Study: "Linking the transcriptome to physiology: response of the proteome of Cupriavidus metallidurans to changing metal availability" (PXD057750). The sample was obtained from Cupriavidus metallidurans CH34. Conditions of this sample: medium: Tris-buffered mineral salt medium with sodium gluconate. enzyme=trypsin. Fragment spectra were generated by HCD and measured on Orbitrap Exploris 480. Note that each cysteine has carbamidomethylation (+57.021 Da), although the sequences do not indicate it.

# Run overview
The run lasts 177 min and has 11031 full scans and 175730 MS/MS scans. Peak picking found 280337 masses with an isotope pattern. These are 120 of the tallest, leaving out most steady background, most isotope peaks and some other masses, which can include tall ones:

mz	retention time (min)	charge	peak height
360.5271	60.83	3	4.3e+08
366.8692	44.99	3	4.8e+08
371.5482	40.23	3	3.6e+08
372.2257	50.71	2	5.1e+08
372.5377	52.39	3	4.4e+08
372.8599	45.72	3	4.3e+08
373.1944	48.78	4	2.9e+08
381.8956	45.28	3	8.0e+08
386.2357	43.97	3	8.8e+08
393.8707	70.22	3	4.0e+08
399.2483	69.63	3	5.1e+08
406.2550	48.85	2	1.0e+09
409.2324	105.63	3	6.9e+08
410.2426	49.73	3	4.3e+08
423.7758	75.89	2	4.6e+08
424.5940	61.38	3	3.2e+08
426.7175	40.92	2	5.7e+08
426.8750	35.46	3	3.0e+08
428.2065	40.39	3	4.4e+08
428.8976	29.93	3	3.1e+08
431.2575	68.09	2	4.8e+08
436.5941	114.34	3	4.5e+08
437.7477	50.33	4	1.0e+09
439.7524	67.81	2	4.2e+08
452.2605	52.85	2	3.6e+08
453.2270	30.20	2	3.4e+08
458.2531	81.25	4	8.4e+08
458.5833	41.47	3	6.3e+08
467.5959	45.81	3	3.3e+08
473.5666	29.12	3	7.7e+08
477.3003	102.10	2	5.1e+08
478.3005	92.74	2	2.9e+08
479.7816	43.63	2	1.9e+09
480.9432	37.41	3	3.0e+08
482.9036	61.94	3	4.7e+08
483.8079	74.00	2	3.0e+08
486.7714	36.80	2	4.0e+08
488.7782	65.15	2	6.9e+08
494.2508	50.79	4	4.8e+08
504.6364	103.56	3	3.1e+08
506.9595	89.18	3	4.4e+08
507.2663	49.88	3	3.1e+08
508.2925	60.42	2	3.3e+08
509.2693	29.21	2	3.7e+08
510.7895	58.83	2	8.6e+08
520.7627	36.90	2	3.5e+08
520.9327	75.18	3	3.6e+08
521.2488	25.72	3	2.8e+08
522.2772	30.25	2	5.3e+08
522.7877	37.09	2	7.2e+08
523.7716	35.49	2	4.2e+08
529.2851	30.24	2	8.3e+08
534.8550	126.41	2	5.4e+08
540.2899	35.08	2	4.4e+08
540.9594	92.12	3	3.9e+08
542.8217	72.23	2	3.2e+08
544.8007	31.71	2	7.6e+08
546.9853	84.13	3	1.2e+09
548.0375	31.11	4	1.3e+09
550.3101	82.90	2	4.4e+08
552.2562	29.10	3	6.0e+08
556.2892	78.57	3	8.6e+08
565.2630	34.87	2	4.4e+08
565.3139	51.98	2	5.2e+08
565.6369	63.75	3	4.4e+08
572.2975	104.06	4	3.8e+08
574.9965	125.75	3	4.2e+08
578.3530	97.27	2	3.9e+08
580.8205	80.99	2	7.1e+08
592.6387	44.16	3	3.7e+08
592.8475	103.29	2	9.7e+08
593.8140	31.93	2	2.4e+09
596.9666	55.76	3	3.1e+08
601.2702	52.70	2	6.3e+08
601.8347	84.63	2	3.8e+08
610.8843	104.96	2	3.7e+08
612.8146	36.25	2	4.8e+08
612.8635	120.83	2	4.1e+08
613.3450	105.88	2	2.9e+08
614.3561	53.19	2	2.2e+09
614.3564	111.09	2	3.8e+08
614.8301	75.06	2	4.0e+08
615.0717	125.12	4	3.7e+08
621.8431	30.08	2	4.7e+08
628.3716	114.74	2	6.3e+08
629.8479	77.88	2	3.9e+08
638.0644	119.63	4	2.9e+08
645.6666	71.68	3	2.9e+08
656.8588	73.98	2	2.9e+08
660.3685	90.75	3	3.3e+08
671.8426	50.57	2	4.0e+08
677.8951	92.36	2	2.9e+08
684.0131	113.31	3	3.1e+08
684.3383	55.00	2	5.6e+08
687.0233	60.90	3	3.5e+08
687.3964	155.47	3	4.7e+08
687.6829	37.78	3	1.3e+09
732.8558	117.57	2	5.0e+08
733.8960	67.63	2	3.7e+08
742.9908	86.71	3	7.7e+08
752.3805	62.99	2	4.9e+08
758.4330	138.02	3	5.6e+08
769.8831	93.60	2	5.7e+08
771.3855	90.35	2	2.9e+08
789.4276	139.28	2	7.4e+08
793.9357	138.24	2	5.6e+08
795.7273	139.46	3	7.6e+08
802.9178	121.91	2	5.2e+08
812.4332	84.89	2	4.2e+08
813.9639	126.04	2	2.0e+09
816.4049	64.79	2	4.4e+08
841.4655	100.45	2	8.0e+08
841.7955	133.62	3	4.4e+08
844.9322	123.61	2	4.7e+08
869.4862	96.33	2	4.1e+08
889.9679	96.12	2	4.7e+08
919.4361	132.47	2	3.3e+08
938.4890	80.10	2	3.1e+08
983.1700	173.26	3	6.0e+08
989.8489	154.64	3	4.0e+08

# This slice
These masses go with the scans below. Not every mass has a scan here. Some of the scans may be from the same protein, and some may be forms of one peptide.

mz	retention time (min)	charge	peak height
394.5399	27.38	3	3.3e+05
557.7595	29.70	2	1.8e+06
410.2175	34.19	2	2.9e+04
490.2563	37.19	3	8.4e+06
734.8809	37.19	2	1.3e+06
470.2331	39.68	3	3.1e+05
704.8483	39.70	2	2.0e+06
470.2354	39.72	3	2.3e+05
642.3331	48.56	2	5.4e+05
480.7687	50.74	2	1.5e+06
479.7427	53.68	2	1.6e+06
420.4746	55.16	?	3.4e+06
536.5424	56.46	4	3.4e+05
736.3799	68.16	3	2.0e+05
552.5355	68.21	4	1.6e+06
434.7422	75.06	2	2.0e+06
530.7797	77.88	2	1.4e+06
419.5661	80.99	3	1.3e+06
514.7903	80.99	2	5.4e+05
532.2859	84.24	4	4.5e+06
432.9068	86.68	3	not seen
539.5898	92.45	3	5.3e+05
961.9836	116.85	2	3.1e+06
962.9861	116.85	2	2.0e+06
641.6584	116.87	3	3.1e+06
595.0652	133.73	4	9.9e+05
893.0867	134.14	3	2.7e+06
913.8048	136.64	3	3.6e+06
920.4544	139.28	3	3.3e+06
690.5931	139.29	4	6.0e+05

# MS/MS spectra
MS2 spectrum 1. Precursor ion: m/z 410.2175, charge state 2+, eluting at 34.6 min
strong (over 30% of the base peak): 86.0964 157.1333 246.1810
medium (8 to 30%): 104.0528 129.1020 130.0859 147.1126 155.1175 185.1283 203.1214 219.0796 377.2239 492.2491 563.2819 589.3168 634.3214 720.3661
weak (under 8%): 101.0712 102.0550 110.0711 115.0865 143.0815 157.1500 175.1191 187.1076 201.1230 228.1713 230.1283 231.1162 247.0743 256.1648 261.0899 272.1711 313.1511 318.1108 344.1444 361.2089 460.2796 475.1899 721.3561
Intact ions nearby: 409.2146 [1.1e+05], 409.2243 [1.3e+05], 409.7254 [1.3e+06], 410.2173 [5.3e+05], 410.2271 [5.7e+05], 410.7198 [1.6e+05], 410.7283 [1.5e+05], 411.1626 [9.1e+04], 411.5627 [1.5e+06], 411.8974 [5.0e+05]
Peptide matches: {"VMEVDVK": "almost certain"}
Source protein: RNA-binding transcription accessory protein (yhgF, Q1LP08)
Peak annotations: {"102.06": "imm. E", "104.05": "imm. M", "129.10": "y1-H2O", "130.09": "y1-NH3", "147.11": "y1", "203.12": "a2", "228.17": "y2-H2O", "231.12": "b2", "246.18": "y2", "344.14": "int EVD", "361.21": "y3", "460.28": "y4", "589.32": "y5", "720.37": "y6"}

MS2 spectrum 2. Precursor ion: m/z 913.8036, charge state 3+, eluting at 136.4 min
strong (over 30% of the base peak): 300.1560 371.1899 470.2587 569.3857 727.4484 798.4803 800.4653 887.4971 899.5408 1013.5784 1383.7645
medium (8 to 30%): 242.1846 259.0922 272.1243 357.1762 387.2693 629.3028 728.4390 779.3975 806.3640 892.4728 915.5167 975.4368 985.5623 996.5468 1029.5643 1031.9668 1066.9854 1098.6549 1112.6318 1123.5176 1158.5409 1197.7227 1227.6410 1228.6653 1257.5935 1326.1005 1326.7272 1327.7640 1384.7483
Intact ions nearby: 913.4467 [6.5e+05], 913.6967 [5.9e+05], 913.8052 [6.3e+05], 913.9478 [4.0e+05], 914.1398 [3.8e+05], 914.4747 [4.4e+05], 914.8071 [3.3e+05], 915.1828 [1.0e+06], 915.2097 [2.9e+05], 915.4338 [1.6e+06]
Peptide matches: {"ALDAVVEDCVNAVGVDVNTASAPLLAR": "highly likely"}
Source protein: RNA-binding transcription accessory protein (yhgF, Q1LP08)
Peak annotations: {"272.12": "int GVD", "300.16": "b3", "371.19": "b4", "470.26": "b5", "569.39": "y5", "727.45": "y7", "798.48": "y8", "899.54": "y9", "996.55": "y10-NH3", "1013.58": "y10", "1112.63": "y11", "1257.59": "b12", "1326.73": "y13", "1383.76": "y14"}

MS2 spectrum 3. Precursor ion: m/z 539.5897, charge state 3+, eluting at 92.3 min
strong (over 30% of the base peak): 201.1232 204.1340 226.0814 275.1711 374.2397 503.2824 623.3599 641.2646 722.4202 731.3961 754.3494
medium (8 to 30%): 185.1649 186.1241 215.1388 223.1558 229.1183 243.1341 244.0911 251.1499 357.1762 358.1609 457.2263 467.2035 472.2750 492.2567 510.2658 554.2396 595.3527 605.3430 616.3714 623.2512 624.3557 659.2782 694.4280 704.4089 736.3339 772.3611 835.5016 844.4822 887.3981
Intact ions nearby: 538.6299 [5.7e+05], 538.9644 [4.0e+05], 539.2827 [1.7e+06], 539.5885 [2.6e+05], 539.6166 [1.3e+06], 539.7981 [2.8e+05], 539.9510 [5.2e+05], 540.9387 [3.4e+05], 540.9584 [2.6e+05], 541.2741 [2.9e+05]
Peptide matches: {"EIGFPWSHEMVER": "less likely"}
Source protein: Histone deacetylase superfamily (Rmet_1201, Q1LP39), if the peptide is right
Peak annotations: {"215.14": "a2", "243.13": "b2", "887.40": "y7"}
Probably co-isolated: EAFHSSILDLEVAGK (3+, m/z 539.28): y2 204.13, y3 275.17, y4 374.24, y5 503.28, b6 659.28, y7 731.40, b7 772.36, y8 844.48

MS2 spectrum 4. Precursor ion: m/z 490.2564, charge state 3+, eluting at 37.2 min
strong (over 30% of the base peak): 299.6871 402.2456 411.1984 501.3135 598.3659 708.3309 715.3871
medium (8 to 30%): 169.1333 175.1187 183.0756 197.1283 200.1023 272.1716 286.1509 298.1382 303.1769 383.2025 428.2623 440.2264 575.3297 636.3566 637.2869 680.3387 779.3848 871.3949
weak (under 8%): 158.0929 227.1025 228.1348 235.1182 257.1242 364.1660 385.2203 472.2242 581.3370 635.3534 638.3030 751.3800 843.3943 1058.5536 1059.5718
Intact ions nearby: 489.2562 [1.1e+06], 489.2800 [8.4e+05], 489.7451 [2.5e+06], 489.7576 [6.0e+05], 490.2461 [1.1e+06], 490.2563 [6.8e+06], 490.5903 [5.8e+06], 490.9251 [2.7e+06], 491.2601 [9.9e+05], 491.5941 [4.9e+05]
Peptide matches: {"SSVHPEAYPVVQR": "almost certain"}
Source protein: RNA-binding transcription accessory protein (yhgF, Q1LP08)
Peak annotations: {"158.09": "y1-NH3", "169.13": "int PV-CO", "175.12": "y1", "197.13": "int PV", "227.10": "int PE", "228.13": "int VQ", "235.12": "int HP", "286.15": "y2-NH3", "298.14": "int PEA", "299.69": "y5 2+", "303.18": "y2", "383.20": "a4", "385.22": "y3-NH3", "402.25": "y3", "411.20": "b4", "501.31": "y4", "581.34": "y5-NH3", "598.37": "y5", "637.29": "b6", "680.34": "a7", "708.33": "b7", "843.39": "a8", "871.39": "b8", "1058.55": "y9"}

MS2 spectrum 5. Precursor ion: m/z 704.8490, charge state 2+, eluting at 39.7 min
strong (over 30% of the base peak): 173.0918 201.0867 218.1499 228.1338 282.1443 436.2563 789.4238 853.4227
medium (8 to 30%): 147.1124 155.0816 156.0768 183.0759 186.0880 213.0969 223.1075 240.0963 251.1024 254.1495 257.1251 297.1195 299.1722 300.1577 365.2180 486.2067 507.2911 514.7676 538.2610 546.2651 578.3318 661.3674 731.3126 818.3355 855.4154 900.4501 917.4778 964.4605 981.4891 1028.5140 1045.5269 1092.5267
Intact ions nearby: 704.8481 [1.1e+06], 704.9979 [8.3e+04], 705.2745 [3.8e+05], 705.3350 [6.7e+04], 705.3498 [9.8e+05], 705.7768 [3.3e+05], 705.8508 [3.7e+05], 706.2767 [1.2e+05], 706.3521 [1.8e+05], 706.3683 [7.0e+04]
Peptide matches: {"EAVQQGAM[Oxidation]AAAFAK": "almost certain"}
Source protein: RNA-binding transcription accessory protein (yhgF, Q1LP08)
Peak annotations: {"147.11": "y1", "173.09": "a2", "183.08": "b2-H2O", "186.09": "int QG", "201.09": "b2", "218.15": "y2", "228.13": "int VQ", "257.13": "int QQ", "282.14": "b3-H2O", "299.17": "int AVQ", "300.16": "b3", "365.22": "y3", "436.26": "y4", "507.29": "y5", "538.26": "b5-H2O", "578.33": "y6", "661.37": "y7-CH4SO", "789.42": "y9-CH4SO", "853.42": "y9", "917.48": "y10-CH4SO", "964.46": "y10-NH3", "981.49": "y10", "1092.53": "y11-NH3"}

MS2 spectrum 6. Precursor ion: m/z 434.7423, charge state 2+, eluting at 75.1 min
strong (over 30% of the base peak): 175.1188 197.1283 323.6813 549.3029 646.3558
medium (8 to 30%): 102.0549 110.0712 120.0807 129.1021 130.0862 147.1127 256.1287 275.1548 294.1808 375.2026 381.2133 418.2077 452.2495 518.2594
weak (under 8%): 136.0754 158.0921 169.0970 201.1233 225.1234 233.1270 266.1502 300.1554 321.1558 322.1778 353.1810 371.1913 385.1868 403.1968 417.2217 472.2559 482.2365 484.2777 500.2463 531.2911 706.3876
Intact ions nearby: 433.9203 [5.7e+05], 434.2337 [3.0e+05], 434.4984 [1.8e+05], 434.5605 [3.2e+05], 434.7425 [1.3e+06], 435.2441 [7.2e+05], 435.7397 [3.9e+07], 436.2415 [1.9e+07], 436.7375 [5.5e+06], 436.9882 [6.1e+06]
Peptide matches: not identified

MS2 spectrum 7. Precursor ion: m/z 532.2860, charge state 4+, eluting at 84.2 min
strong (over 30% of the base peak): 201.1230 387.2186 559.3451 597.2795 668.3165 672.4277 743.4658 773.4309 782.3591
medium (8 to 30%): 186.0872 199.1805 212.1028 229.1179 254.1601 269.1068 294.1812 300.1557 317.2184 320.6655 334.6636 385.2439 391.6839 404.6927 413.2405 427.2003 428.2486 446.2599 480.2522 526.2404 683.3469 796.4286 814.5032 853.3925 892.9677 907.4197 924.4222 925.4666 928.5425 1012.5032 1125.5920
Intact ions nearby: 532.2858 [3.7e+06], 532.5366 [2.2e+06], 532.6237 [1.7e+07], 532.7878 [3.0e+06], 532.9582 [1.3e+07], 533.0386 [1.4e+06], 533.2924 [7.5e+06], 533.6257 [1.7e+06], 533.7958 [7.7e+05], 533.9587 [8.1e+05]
Peptide matches: {"DILSELEKPGRDPRPEFK": "about even"}
Source protein: RNA-binding transcription accessory protein (yhgF, Q1LP08), if the peptide is right
Peak annotations: {"201.12": "a2", "229.12": "b2", "294.18": "y2", "387.22": "y6 2+", "773.43": "y6", "892.97": "y15 2+"}

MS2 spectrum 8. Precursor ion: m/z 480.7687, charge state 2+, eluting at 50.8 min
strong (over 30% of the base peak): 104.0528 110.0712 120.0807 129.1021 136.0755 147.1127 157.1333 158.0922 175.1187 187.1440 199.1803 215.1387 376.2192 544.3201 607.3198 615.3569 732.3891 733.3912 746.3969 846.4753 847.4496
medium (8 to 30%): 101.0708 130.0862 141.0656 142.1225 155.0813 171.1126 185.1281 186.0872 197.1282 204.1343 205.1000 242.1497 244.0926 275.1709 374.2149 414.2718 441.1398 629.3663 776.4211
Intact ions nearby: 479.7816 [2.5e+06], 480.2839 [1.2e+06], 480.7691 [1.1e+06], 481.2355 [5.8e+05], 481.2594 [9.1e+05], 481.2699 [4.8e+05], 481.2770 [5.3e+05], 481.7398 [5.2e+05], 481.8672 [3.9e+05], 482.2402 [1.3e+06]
Peptide matches: {"LTMAGLAQR": "almost certain"}
Source protein: Histone deacetylase superfamily (Rmet_1201, Q1LP39)
Peak annotations: {"101.07": "imm. Q", "104.05": "imm. M", "158.09": "y1-NH3", "175.12": "y1", "187.14": "a2", "197.13": "b2-H2O", "215.14": "b2", "242.15": "int AGL", "374.21": "y3", "544.32": "y5", "615.36": "y6", "746.40": "y7", "847.45": "y8"}

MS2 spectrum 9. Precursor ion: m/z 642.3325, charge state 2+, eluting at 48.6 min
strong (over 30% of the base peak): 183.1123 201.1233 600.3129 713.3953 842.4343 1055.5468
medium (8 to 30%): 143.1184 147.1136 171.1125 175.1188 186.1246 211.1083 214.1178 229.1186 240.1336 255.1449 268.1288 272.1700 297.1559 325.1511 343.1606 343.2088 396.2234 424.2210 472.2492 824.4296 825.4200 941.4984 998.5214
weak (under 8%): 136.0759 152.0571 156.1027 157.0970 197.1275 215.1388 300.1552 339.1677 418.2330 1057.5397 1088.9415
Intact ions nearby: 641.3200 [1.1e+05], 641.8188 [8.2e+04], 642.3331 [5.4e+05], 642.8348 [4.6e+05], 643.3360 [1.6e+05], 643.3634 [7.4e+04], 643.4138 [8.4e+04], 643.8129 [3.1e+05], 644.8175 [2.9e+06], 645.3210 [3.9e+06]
Peptide matches: {"EVGGVELQEAPR": "almost certain"}
Source protein: Histone deacetylase superfamily (Rmet_1201, Q1LP39)
Peak annotations: {"157.10": "int VG", "175.12": "y1", "201.12": "a2", "211.11": "b2-H2O", "214.12": "int VGG", "229.12": "b2", "255.14": "y2-NH3", "268.13": "b3-H2O", "272.17": "y2", "325.15": "b4-H2O", "343.16": "b4", "343.21": "y3", "424.22": "b5-H2O", "472.25": "y4", "600.31": "y5", "713.40": "y6", "824.43": "y7-H2O", "825.42": "y7-NH3", "842.43": "y7", "941.50": "y8", "998.52": "y9", "1055.55": "y10"}

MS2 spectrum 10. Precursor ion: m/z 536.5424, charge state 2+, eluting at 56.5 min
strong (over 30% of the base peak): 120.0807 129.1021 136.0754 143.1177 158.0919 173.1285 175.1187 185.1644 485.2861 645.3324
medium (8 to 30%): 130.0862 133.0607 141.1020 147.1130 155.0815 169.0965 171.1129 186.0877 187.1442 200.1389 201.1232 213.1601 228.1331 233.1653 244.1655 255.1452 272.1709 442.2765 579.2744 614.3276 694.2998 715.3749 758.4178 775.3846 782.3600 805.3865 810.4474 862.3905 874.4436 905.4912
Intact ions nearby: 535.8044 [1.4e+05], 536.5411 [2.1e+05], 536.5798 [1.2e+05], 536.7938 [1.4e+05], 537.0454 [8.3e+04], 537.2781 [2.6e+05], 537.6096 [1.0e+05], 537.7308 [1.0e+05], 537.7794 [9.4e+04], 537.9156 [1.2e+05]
Peptide matches: unknown

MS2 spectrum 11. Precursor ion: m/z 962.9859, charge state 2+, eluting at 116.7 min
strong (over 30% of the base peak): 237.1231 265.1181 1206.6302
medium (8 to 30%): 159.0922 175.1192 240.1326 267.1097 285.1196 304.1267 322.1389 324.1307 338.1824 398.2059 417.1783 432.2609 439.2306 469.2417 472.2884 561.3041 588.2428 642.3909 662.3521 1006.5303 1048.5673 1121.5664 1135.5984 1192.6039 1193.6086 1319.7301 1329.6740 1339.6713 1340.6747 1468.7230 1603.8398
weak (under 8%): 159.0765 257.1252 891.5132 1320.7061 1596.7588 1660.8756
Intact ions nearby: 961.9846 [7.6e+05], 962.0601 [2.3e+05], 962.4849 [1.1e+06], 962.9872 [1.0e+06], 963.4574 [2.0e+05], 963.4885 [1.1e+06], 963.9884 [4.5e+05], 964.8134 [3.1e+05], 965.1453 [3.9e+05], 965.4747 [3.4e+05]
Peptide matches: {"GLSAQQFADDTFGLPTVR isolated at M+2": "about even"}
Source protein: RNA-binding transcription accessory protein (yhgF, Q1LP08), if the peptide is right
Peak annotations: {"175.12": "y1", "240.13": "b3-H2O", "439.23": "b5-H2O", "472.29": "y4", "642.39": "y6"}

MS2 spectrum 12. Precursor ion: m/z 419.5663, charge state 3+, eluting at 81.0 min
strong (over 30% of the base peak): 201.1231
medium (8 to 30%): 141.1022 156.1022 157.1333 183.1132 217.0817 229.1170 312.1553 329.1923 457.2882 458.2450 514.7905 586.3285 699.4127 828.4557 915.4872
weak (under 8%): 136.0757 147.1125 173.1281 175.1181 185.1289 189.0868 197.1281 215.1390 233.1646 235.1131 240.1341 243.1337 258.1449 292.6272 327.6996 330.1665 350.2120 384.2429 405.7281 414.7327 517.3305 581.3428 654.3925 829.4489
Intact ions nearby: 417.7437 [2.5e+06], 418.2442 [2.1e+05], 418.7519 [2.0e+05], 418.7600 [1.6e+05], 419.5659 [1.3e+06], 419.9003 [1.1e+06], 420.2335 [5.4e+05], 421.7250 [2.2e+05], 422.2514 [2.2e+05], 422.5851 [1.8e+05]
Peptide matches: {"DILSELEKPGR": "almost certain"}
Source protein: RNA-binding transcription accessory protein (yhgF, Q1LP08)
Peak annotations: {"175.12": "y1", "189.09": "int SE-CO", "201.12": "a2", "215.14": "int EL-CO", "217.08": "int SE", "229.12": "b2", "240.13": "int EK-H2O", "243.13": "int EL", "258.14": "int EK", "312.16": "int LSE-H2O", "329.19": "y3", "330.17": "int LSE", "350.21": "y6 2+", "405.73": "y7-H2O 2+", "414.73": "y7 2+", "457.29": "y4", "458.25": "y8 2+", "514.79": "y9 2+", "586.33": "y5", "699.41": "y6", "828.46": "y7", "915.49": "y8"}

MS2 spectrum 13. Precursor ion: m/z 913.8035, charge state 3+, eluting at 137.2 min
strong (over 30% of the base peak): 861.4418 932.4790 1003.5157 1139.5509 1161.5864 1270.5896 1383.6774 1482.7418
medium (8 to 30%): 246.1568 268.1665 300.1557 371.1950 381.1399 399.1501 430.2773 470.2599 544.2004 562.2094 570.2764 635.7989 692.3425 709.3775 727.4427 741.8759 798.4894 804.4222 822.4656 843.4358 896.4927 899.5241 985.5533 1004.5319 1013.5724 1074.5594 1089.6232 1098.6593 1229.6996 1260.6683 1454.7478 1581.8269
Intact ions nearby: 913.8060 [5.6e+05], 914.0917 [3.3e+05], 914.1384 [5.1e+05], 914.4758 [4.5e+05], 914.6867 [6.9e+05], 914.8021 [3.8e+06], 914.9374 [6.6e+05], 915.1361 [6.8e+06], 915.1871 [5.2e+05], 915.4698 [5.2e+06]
Same precursor as scan 2. The peaks in common include that scan's b3, b4, b5, y7, y8, y9 and y10.
Peptide matches: {"ALDAVVEDCVNAVGVDVNTASAPLLAR": "highly likely"}
Source protein: RNA-binding transcription accessory protein (yhgF, Q1LP08)
Peak annotations: {"246.16": "y2", "300.16": "b3", "371.20": "b4", "470.26": "b5", "727.44": "y7", "798.49": "y8", "899.52": "y9", "1013.57": "y10"}

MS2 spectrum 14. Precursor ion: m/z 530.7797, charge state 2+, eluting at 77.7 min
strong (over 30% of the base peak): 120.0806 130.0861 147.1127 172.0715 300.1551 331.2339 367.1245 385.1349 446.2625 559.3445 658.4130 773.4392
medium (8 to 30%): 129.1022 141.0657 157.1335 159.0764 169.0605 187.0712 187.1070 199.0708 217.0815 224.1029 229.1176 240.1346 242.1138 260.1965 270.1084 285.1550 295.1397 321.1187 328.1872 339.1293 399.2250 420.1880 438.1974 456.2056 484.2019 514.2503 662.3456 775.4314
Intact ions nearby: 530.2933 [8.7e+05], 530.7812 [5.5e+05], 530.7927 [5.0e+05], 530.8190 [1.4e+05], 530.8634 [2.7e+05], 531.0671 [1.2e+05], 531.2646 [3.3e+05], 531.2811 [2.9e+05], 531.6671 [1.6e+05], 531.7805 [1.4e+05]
Peptide matches: {"HTHPAADALK": "about even", "QPQM[Oxidation]IDLAK isolated at M+1": "less likely"}
The fragments do not clearly separate these candidates.
Source protein: MmgE/PrpD family protein (Rmet_3898, Q1LGG0), if the peptide is right
Peak annotations (best match): {"129.10": "y1-H2O", "130.09": "y1-NH3", "147.11": "y1", "240.13": "int PAA", "260.20": "y2", "300.16": "int DAL", "331.23": "y3", "446.26": "y4"}

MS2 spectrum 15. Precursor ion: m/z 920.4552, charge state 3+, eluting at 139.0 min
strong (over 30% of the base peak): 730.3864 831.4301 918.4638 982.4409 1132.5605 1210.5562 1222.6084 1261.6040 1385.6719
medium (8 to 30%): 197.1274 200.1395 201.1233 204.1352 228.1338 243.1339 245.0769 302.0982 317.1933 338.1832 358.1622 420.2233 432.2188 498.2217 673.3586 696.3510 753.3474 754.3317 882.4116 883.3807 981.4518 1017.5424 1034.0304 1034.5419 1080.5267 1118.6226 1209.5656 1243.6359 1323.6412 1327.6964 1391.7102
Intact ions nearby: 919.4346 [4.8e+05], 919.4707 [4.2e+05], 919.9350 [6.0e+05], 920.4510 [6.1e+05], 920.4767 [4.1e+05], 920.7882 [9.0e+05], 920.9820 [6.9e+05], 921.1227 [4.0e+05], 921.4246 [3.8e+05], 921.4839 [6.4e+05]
Peptide matches: {"ADDATLALAHTAAYIEDVSTGQLDAAR": "almost certain"}
Source protein: Histone deacetylase superfamily (Rmet_1201, Q1LP39)
Peak annotations: {"243.13": "int IE", "245.08": "int ED", "302.10": "b3", "317.19": "y3", "358.16": "int IED", "432.22": "y4", "673.36": "y6", "730.39": "y7", "831.43": "y8", "918.46": "y9", "1017.54": "y10", "1080.53": "b11", "1132.56": "y11", "1222.61": "b13", "1261.60": "y12", "1385.67": "b14"}

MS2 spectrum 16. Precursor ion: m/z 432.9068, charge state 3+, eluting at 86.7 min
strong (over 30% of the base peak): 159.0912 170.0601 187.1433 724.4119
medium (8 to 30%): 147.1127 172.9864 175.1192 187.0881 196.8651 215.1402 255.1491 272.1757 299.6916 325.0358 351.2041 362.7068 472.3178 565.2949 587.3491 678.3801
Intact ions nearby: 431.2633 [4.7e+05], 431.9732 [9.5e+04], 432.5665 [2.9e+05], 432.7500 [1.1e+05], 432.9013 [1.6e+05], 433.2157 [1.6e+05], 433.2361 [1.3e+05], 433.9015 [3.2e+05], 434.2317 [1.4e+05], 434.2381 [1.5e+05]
Peptide matches: {"TLATWHDLLAR": "almost certain"}
Source protein: SnoaL-like domain-containing protein (Rmet_1763, Q1LMI4)
Peak annotations: {"159.09": "imm. W", "175.12": "y1", "187.14": "a2", "215.14": "b2", "362.71": "y6 2+", "472.32": "y4", "587.35": "y5", "724.41": "y6"}

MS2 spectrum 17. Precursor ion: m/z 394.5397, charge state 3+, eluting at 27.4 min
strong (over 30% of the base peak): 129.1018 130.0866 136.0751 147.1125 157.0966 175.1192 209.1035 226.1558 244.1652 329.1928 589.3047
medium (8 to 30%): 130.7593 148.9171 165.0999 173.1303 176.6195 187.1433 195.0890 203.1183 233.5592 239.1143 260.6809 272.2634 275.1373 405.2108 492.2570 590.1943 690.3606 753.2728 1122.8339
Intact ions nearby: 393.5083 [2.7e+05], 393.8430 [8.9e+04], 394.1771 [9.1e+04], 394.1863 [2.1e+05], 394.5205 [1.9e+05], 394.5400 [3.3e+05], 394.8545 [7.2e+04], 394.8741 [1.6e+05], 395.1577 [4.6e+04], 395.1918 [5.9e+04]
Peptide matches: {"SPVAHTPYPGR": "almost certain"}
Source protein: SnoaL-like domain-containing protein (Rmet_1763, Q1LMI4)
Peak annotations: {"136.08": "imm. Y", "157.10": "a2", "165.10": "y3 2+", "175.12": "y1", "329.19": "y3", "405.21": "y7-H2O 2+", "492.26": "b5", "589.30": "y5", "690.36": "b7"}

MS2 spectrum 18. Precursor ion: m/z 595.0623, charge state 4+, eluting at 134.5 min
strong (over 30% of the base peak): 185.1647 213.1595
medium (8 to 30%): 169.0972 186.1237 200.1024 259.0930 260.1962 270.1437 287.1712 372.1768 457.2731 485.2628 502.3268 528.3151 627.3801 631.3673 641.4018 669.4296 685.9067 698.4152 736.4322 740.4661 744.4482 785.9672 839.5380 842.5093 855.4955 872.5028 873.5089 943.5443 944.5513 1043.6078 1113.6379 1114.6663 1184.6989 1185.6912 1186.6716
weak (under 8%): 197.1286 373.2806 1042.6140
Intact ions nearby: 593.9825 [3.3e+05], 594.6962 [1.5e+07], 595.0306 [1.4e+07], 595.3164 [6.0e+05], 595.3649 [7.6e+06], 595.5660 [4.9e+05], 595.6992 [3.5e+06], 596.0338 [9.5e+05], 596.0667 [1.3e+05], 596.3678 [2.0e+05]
Peptide matches: unidentified

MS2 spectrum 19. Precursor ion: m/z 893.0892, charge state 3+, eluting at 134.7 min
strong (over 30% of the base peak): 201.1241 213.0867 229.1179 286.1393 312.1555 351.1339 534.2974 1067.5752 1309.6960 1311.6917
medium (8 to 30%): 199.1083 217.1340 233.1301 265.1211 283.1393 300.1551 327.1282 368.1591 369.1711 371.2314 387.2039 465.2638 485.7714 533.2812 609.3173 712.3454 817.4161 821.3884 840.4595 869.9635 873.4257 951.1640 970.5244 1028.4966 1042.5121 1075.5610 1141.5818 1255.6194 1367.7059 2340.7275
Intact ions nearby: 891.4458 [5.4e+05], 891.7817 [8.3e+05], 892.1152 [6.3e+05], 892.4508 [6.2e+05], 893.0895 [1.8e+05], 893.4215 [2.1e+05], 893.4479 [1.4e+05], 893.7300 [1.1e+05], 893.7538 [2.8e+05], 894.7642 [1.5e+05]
Peptide matches: no peptide assigned

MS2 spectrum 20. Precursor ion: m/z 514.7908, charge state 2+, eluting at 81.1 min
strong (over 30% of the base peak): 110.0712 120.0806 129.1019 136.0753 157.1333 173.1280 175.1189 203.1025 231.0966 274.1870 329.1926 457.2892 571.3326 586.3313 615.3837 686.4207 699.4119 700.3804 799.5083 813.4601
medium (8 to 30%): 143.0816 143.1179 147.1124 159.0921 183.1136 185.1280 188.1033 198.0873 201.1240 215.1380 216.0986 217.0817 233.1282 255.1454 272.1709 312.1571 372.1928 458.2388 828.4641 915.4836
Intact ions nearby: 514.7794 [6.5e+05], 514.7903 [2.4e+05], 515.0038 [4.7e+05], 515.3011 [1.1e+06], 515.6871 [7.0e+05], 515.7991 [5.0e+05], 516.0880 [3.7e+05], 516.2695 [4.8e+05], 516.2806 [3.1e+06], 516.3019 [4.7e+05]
Relative to scan 12, this peptide measures about 228.11 Da lighter. The two peak together, so the shorter may have broken off the longer in the ion source. The peaks in common include scan 12's y1, y3, y4, y5, y6, y7 and y8.
Peptide matches: {"LSELEKPGR": "almost certain"}
Source protein: RNA-binding transcription accessory protein (yhgF, Q1LP08)
Peak annotations: {"173.13": "a2", "175.12": "y1", "183.11": "b2-H2O", "201.12": "b2", "312.16": "b3-H2O", "329.19": "y3", "457.29": "y4", "586.33": "y5", "699.41": "y6", "700.38": "b6", "828.46": "y7", "915.48": "y8"}

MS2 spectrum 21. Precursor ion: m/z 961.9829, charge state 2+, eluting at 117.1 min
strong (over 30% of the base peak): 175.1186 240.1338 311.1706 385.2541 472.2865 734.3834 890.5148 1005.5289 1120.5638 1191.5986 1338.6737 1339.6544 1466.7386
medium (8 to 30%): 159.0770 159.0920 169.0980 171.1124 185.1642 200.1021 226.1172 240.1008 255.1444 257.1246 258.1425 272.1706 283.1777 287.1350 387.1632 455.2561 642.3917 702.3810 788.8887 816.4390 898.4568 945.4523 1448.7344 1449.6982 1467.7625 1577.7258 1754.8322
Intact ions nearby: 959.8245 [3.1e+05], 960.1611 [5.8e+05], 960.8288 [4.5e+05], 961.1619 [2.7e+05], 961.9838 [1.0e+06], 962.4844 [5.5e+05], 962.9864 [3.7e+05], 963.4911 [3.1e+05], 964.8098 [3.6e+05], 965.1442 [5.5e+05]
Peptide matches: {"GLSAQQFADDTFGLPTVR": "almost certain"}
Source protein: RNA-binding transcription accessory protein (yhgF, Q1LP08)
Peak annotations: {"159.08": "int SA", "171.11": "b2", "175.12": "y1", "200.10": "int AQ", "240.13": "b3-H2O", "257.12": "int QQ", "258.14": "b3", "287.14": "int SAQ", "311.17": "b4-H2O", "455.26": "y4-NH3", "472.29": "y4", "642.39": "y6", "788.89": "y14-H2O 2+", "890.51": "y8", "1005.53": "y9", "1120.56": "y10", "1191.60": "y11", "1338.67": "y12", "1448.73": "y13-H2O", "1449.70": "y13-NH3", "1466.74": "y13"}

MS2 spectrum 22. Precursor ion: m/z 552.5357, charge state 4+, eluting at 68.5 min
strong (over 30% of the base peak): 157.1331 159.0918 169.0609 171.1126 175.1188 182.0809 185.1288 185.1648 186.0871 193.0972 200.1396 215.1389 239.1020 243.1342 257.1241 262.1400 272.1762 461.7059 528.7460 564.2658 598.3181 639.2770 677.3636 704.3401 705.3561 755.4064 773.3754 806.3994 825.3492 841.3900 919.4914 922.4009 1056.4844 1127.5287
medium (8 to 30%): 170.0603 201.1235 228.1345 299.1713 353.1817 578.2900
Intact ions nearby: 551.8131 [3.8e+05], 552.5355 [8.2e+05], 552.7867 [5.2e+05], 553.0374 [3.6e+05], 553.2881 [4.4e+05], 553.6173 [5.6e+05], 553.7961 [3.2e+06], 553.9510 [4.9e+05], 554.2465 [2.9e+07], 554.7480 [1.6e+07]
Peptide matches: {"VALEQGIAANLAGGTHHAYADK": "highly likely"}
Source protein: Histone deacetylase superfamily (Rmet_1201, Q1LP39)
Peak annotations: {"171.11": "b2", "186.09": "int AGG", "257.12": "int AAN", "262.14": "y2", "299.17": "int QGI", "528.75": "y10 2+", "564.27": "y11 2+", "598.32": "b6", "704.34": "y6", "841.39": "y7", "1056.48": "y10", "1127.53": "y11"}

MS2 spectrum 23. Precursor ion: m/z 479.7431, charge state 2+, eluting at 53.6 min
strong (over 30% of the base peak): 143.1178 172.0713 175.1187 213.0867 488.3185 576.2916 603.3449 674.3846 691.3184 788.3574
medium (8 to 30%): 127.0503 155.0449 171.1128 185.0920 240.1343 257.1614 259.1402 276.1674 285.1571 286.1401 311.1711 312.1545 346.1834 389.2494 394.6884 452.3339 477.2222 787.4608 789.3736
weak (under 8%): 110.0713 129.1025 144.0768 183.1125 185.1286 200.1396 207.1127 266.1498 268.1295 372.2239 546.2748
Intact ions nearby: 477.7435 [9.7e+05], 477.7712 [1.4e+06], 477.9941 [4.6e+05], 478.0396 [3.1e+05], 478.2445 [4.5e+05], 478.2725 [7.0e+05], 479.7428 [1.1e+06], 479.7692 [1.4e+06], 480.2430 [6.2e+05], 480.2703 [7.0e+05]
Peptide matches: {"GLPDVMGNR": "almost certain"}
Source protein: RNA-binding transcription accessory protein (yhgF, Q1LP08)
Peak annotations: {"143.12": "a2", "171.11": "b2", "175.12": "y1", "312.15": "int PDV", "346.18": "y3", "394.69": "y7 2+", "477.22": "y4", "576.29": "y5", "691.32": "y6"}
Probably co-isolated: GNIADVITR (2+, m/z 479.77): b2 172.07, y2 276.17, b3 285.16, y3 389.25, y4 488.32, y5 603.34, y6 674.38, y7 787.46

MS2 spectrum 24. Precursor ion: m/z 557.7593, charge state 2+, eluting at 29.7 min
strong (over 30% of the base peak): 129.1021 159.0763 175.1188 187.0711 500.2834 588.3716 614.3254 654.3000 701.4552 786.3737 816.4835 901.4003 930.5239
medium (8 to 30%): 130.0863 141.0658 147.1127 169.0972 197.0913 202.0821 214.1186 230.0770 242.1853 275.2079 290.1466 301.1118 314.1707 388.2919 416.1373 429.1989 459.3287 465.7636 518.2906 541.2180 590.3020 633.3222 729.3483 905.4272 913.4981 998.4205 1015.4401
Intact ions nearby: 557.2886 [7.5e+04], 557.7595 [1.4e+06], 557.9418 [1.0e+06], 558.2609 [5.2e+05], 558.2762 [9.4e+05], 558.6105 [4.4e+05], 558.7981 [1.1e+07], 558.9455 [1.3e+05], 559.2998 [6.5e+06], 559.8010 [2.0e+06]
Peptide matches: {"VNDGDNPLDR": "almost certain"}
Source protein: RNA-binding transcription accessory protein (yhgF, Q1LP08)
Peak annotations: {"175.12": "y1", "197.09": "b2-NH3", "214.12": "b2", "290.15": "y2", "500.28": "y4", "614.33": "y5", "729.35": "y6", "786.37": "y7", "901.40": "y8", "998.42": "y9-NH3", "1015.44": "y9"}
Probably co-isolated: M[Oxidation]GHAGALISGGADTAQAK (3+, m/z 557.94): y1 147.11, y5 518.29, b6 541.22, y6 633.32, b7 654.30, y10 905.43

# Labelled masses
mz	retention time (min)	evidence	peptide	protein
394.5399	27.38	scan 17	SPVAHTPYPGR	SnoaL-like domain-containing protein (Q1LMI4)
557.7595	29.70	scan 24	VNDGDNPLDR	yhgF
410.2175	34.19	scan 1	VMEVDVK	yhgF
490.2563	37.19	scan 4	SSVHPEAYPVVQR	yhgF
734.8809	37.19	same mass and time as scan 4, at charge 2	SSVHPEAYPVVQR	yhgF
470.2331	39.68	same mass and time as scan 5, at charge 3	EAVQQGAM[Oxidation]AAAFAK	yhgF
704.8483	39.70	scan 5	EAVQQGAM[Oxidation]AAAFAK	yhgF
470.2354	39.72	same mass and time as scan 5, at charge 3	EAVQQGAM[Oxidation]AAAFAK	yhgF
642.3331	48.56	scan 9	EVGGVELQEAPR	Histone deacetylase superfamily (Q1LP39)
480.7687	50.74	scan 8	LTMAGLAQR	Histone deacetylase superfamily (Q1LP39)
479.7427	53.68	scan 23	GLPDVMGNR	yhgF
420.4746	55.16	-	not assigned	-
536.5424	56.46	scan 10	not assigned	-
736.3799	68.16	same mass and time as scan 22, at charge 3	VALEQGIAANLAGGTHHAYADK	Histone deacetylase superfamily (Q1LP39)
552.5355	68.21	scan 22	VALEQGIAANLAGGTHHAYADK	Histone deacetylase superfamily (Q1LP39)
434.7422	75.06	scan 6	not assigned	-
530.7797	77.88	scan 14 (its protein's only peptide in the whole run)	HTHPAADALK (only a guess)	MmgE/PrpD family protein (Q1LGG0), if the peptide is right (rests on one peptide)
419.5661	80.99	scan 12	DILSELEKPGR	yhgF
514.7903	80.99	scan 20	LSELEKPGR	yhgF
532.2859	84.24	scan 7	DILSELEKPGRDPRPEFK (uncertain)	yhgF, if the peptide is right
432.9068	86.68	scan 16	TLATWHDLLAR	SnoaL-like domain-containing protein (Q1LMI4)
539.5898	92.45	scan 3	EIGFPWSHEMVER (only a guess)	Histone deacetylase superfamily (Q1LP39), if the peptide is right
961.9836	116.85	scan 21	GLSAQQFADDTFGLPTVR	yhgF
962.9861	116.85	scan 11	GLSAQQFADDTFGLPTVR isolated at M+2 (uncertain)	yhgF, if the peptide is right
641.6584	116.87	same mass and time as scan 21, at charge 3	GLSAQQFADDTFGLPTVR	yhgF
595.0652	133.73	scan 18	not assigned	-
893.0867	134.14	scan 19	not assigned	-
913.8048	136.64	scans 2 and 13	ALDAVVEDCVNAVGVDVNTASAPLLAR	yhgF
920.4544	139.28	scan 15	ADDATLALAHTAAYIEDVSTGQLDAAR	Histone deacetylase superfamily (Q1LP39)
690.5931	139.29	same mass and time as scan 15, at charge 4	ADDATLALAHTAAYIEDVSTGQLDAAR	Histone deacetylase superfamily (Q1LP39)

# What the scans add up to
- Scans 1, 2, 4, 5, 12, 13, 20, 21, 23 and 24: 9 peptides of RNA-binding transcription accessory protein (yhgF, Q1LP08). These scans cover residues 494-520, 568-590, 598-606, 611-639, 717-723 and 771-784 of its 787 residues. Scans 7 and 11 may belong here too.
- Scans 8, 9, 15 and 22: 4 peptides of Histone deacetylase superfamily (Rmet_1201, Q1LP39). These scans cover residues 50-88, 117-138 and 259-267 of its 323 residues. Scan 3 may belong here too.
- Scans 16 and 17: 2 peptides of SnoaL-like domain-containing protein (Rmet_1763, Q1LMI4). These scans cover residues 18-28 and 46-56 of its 149 residues.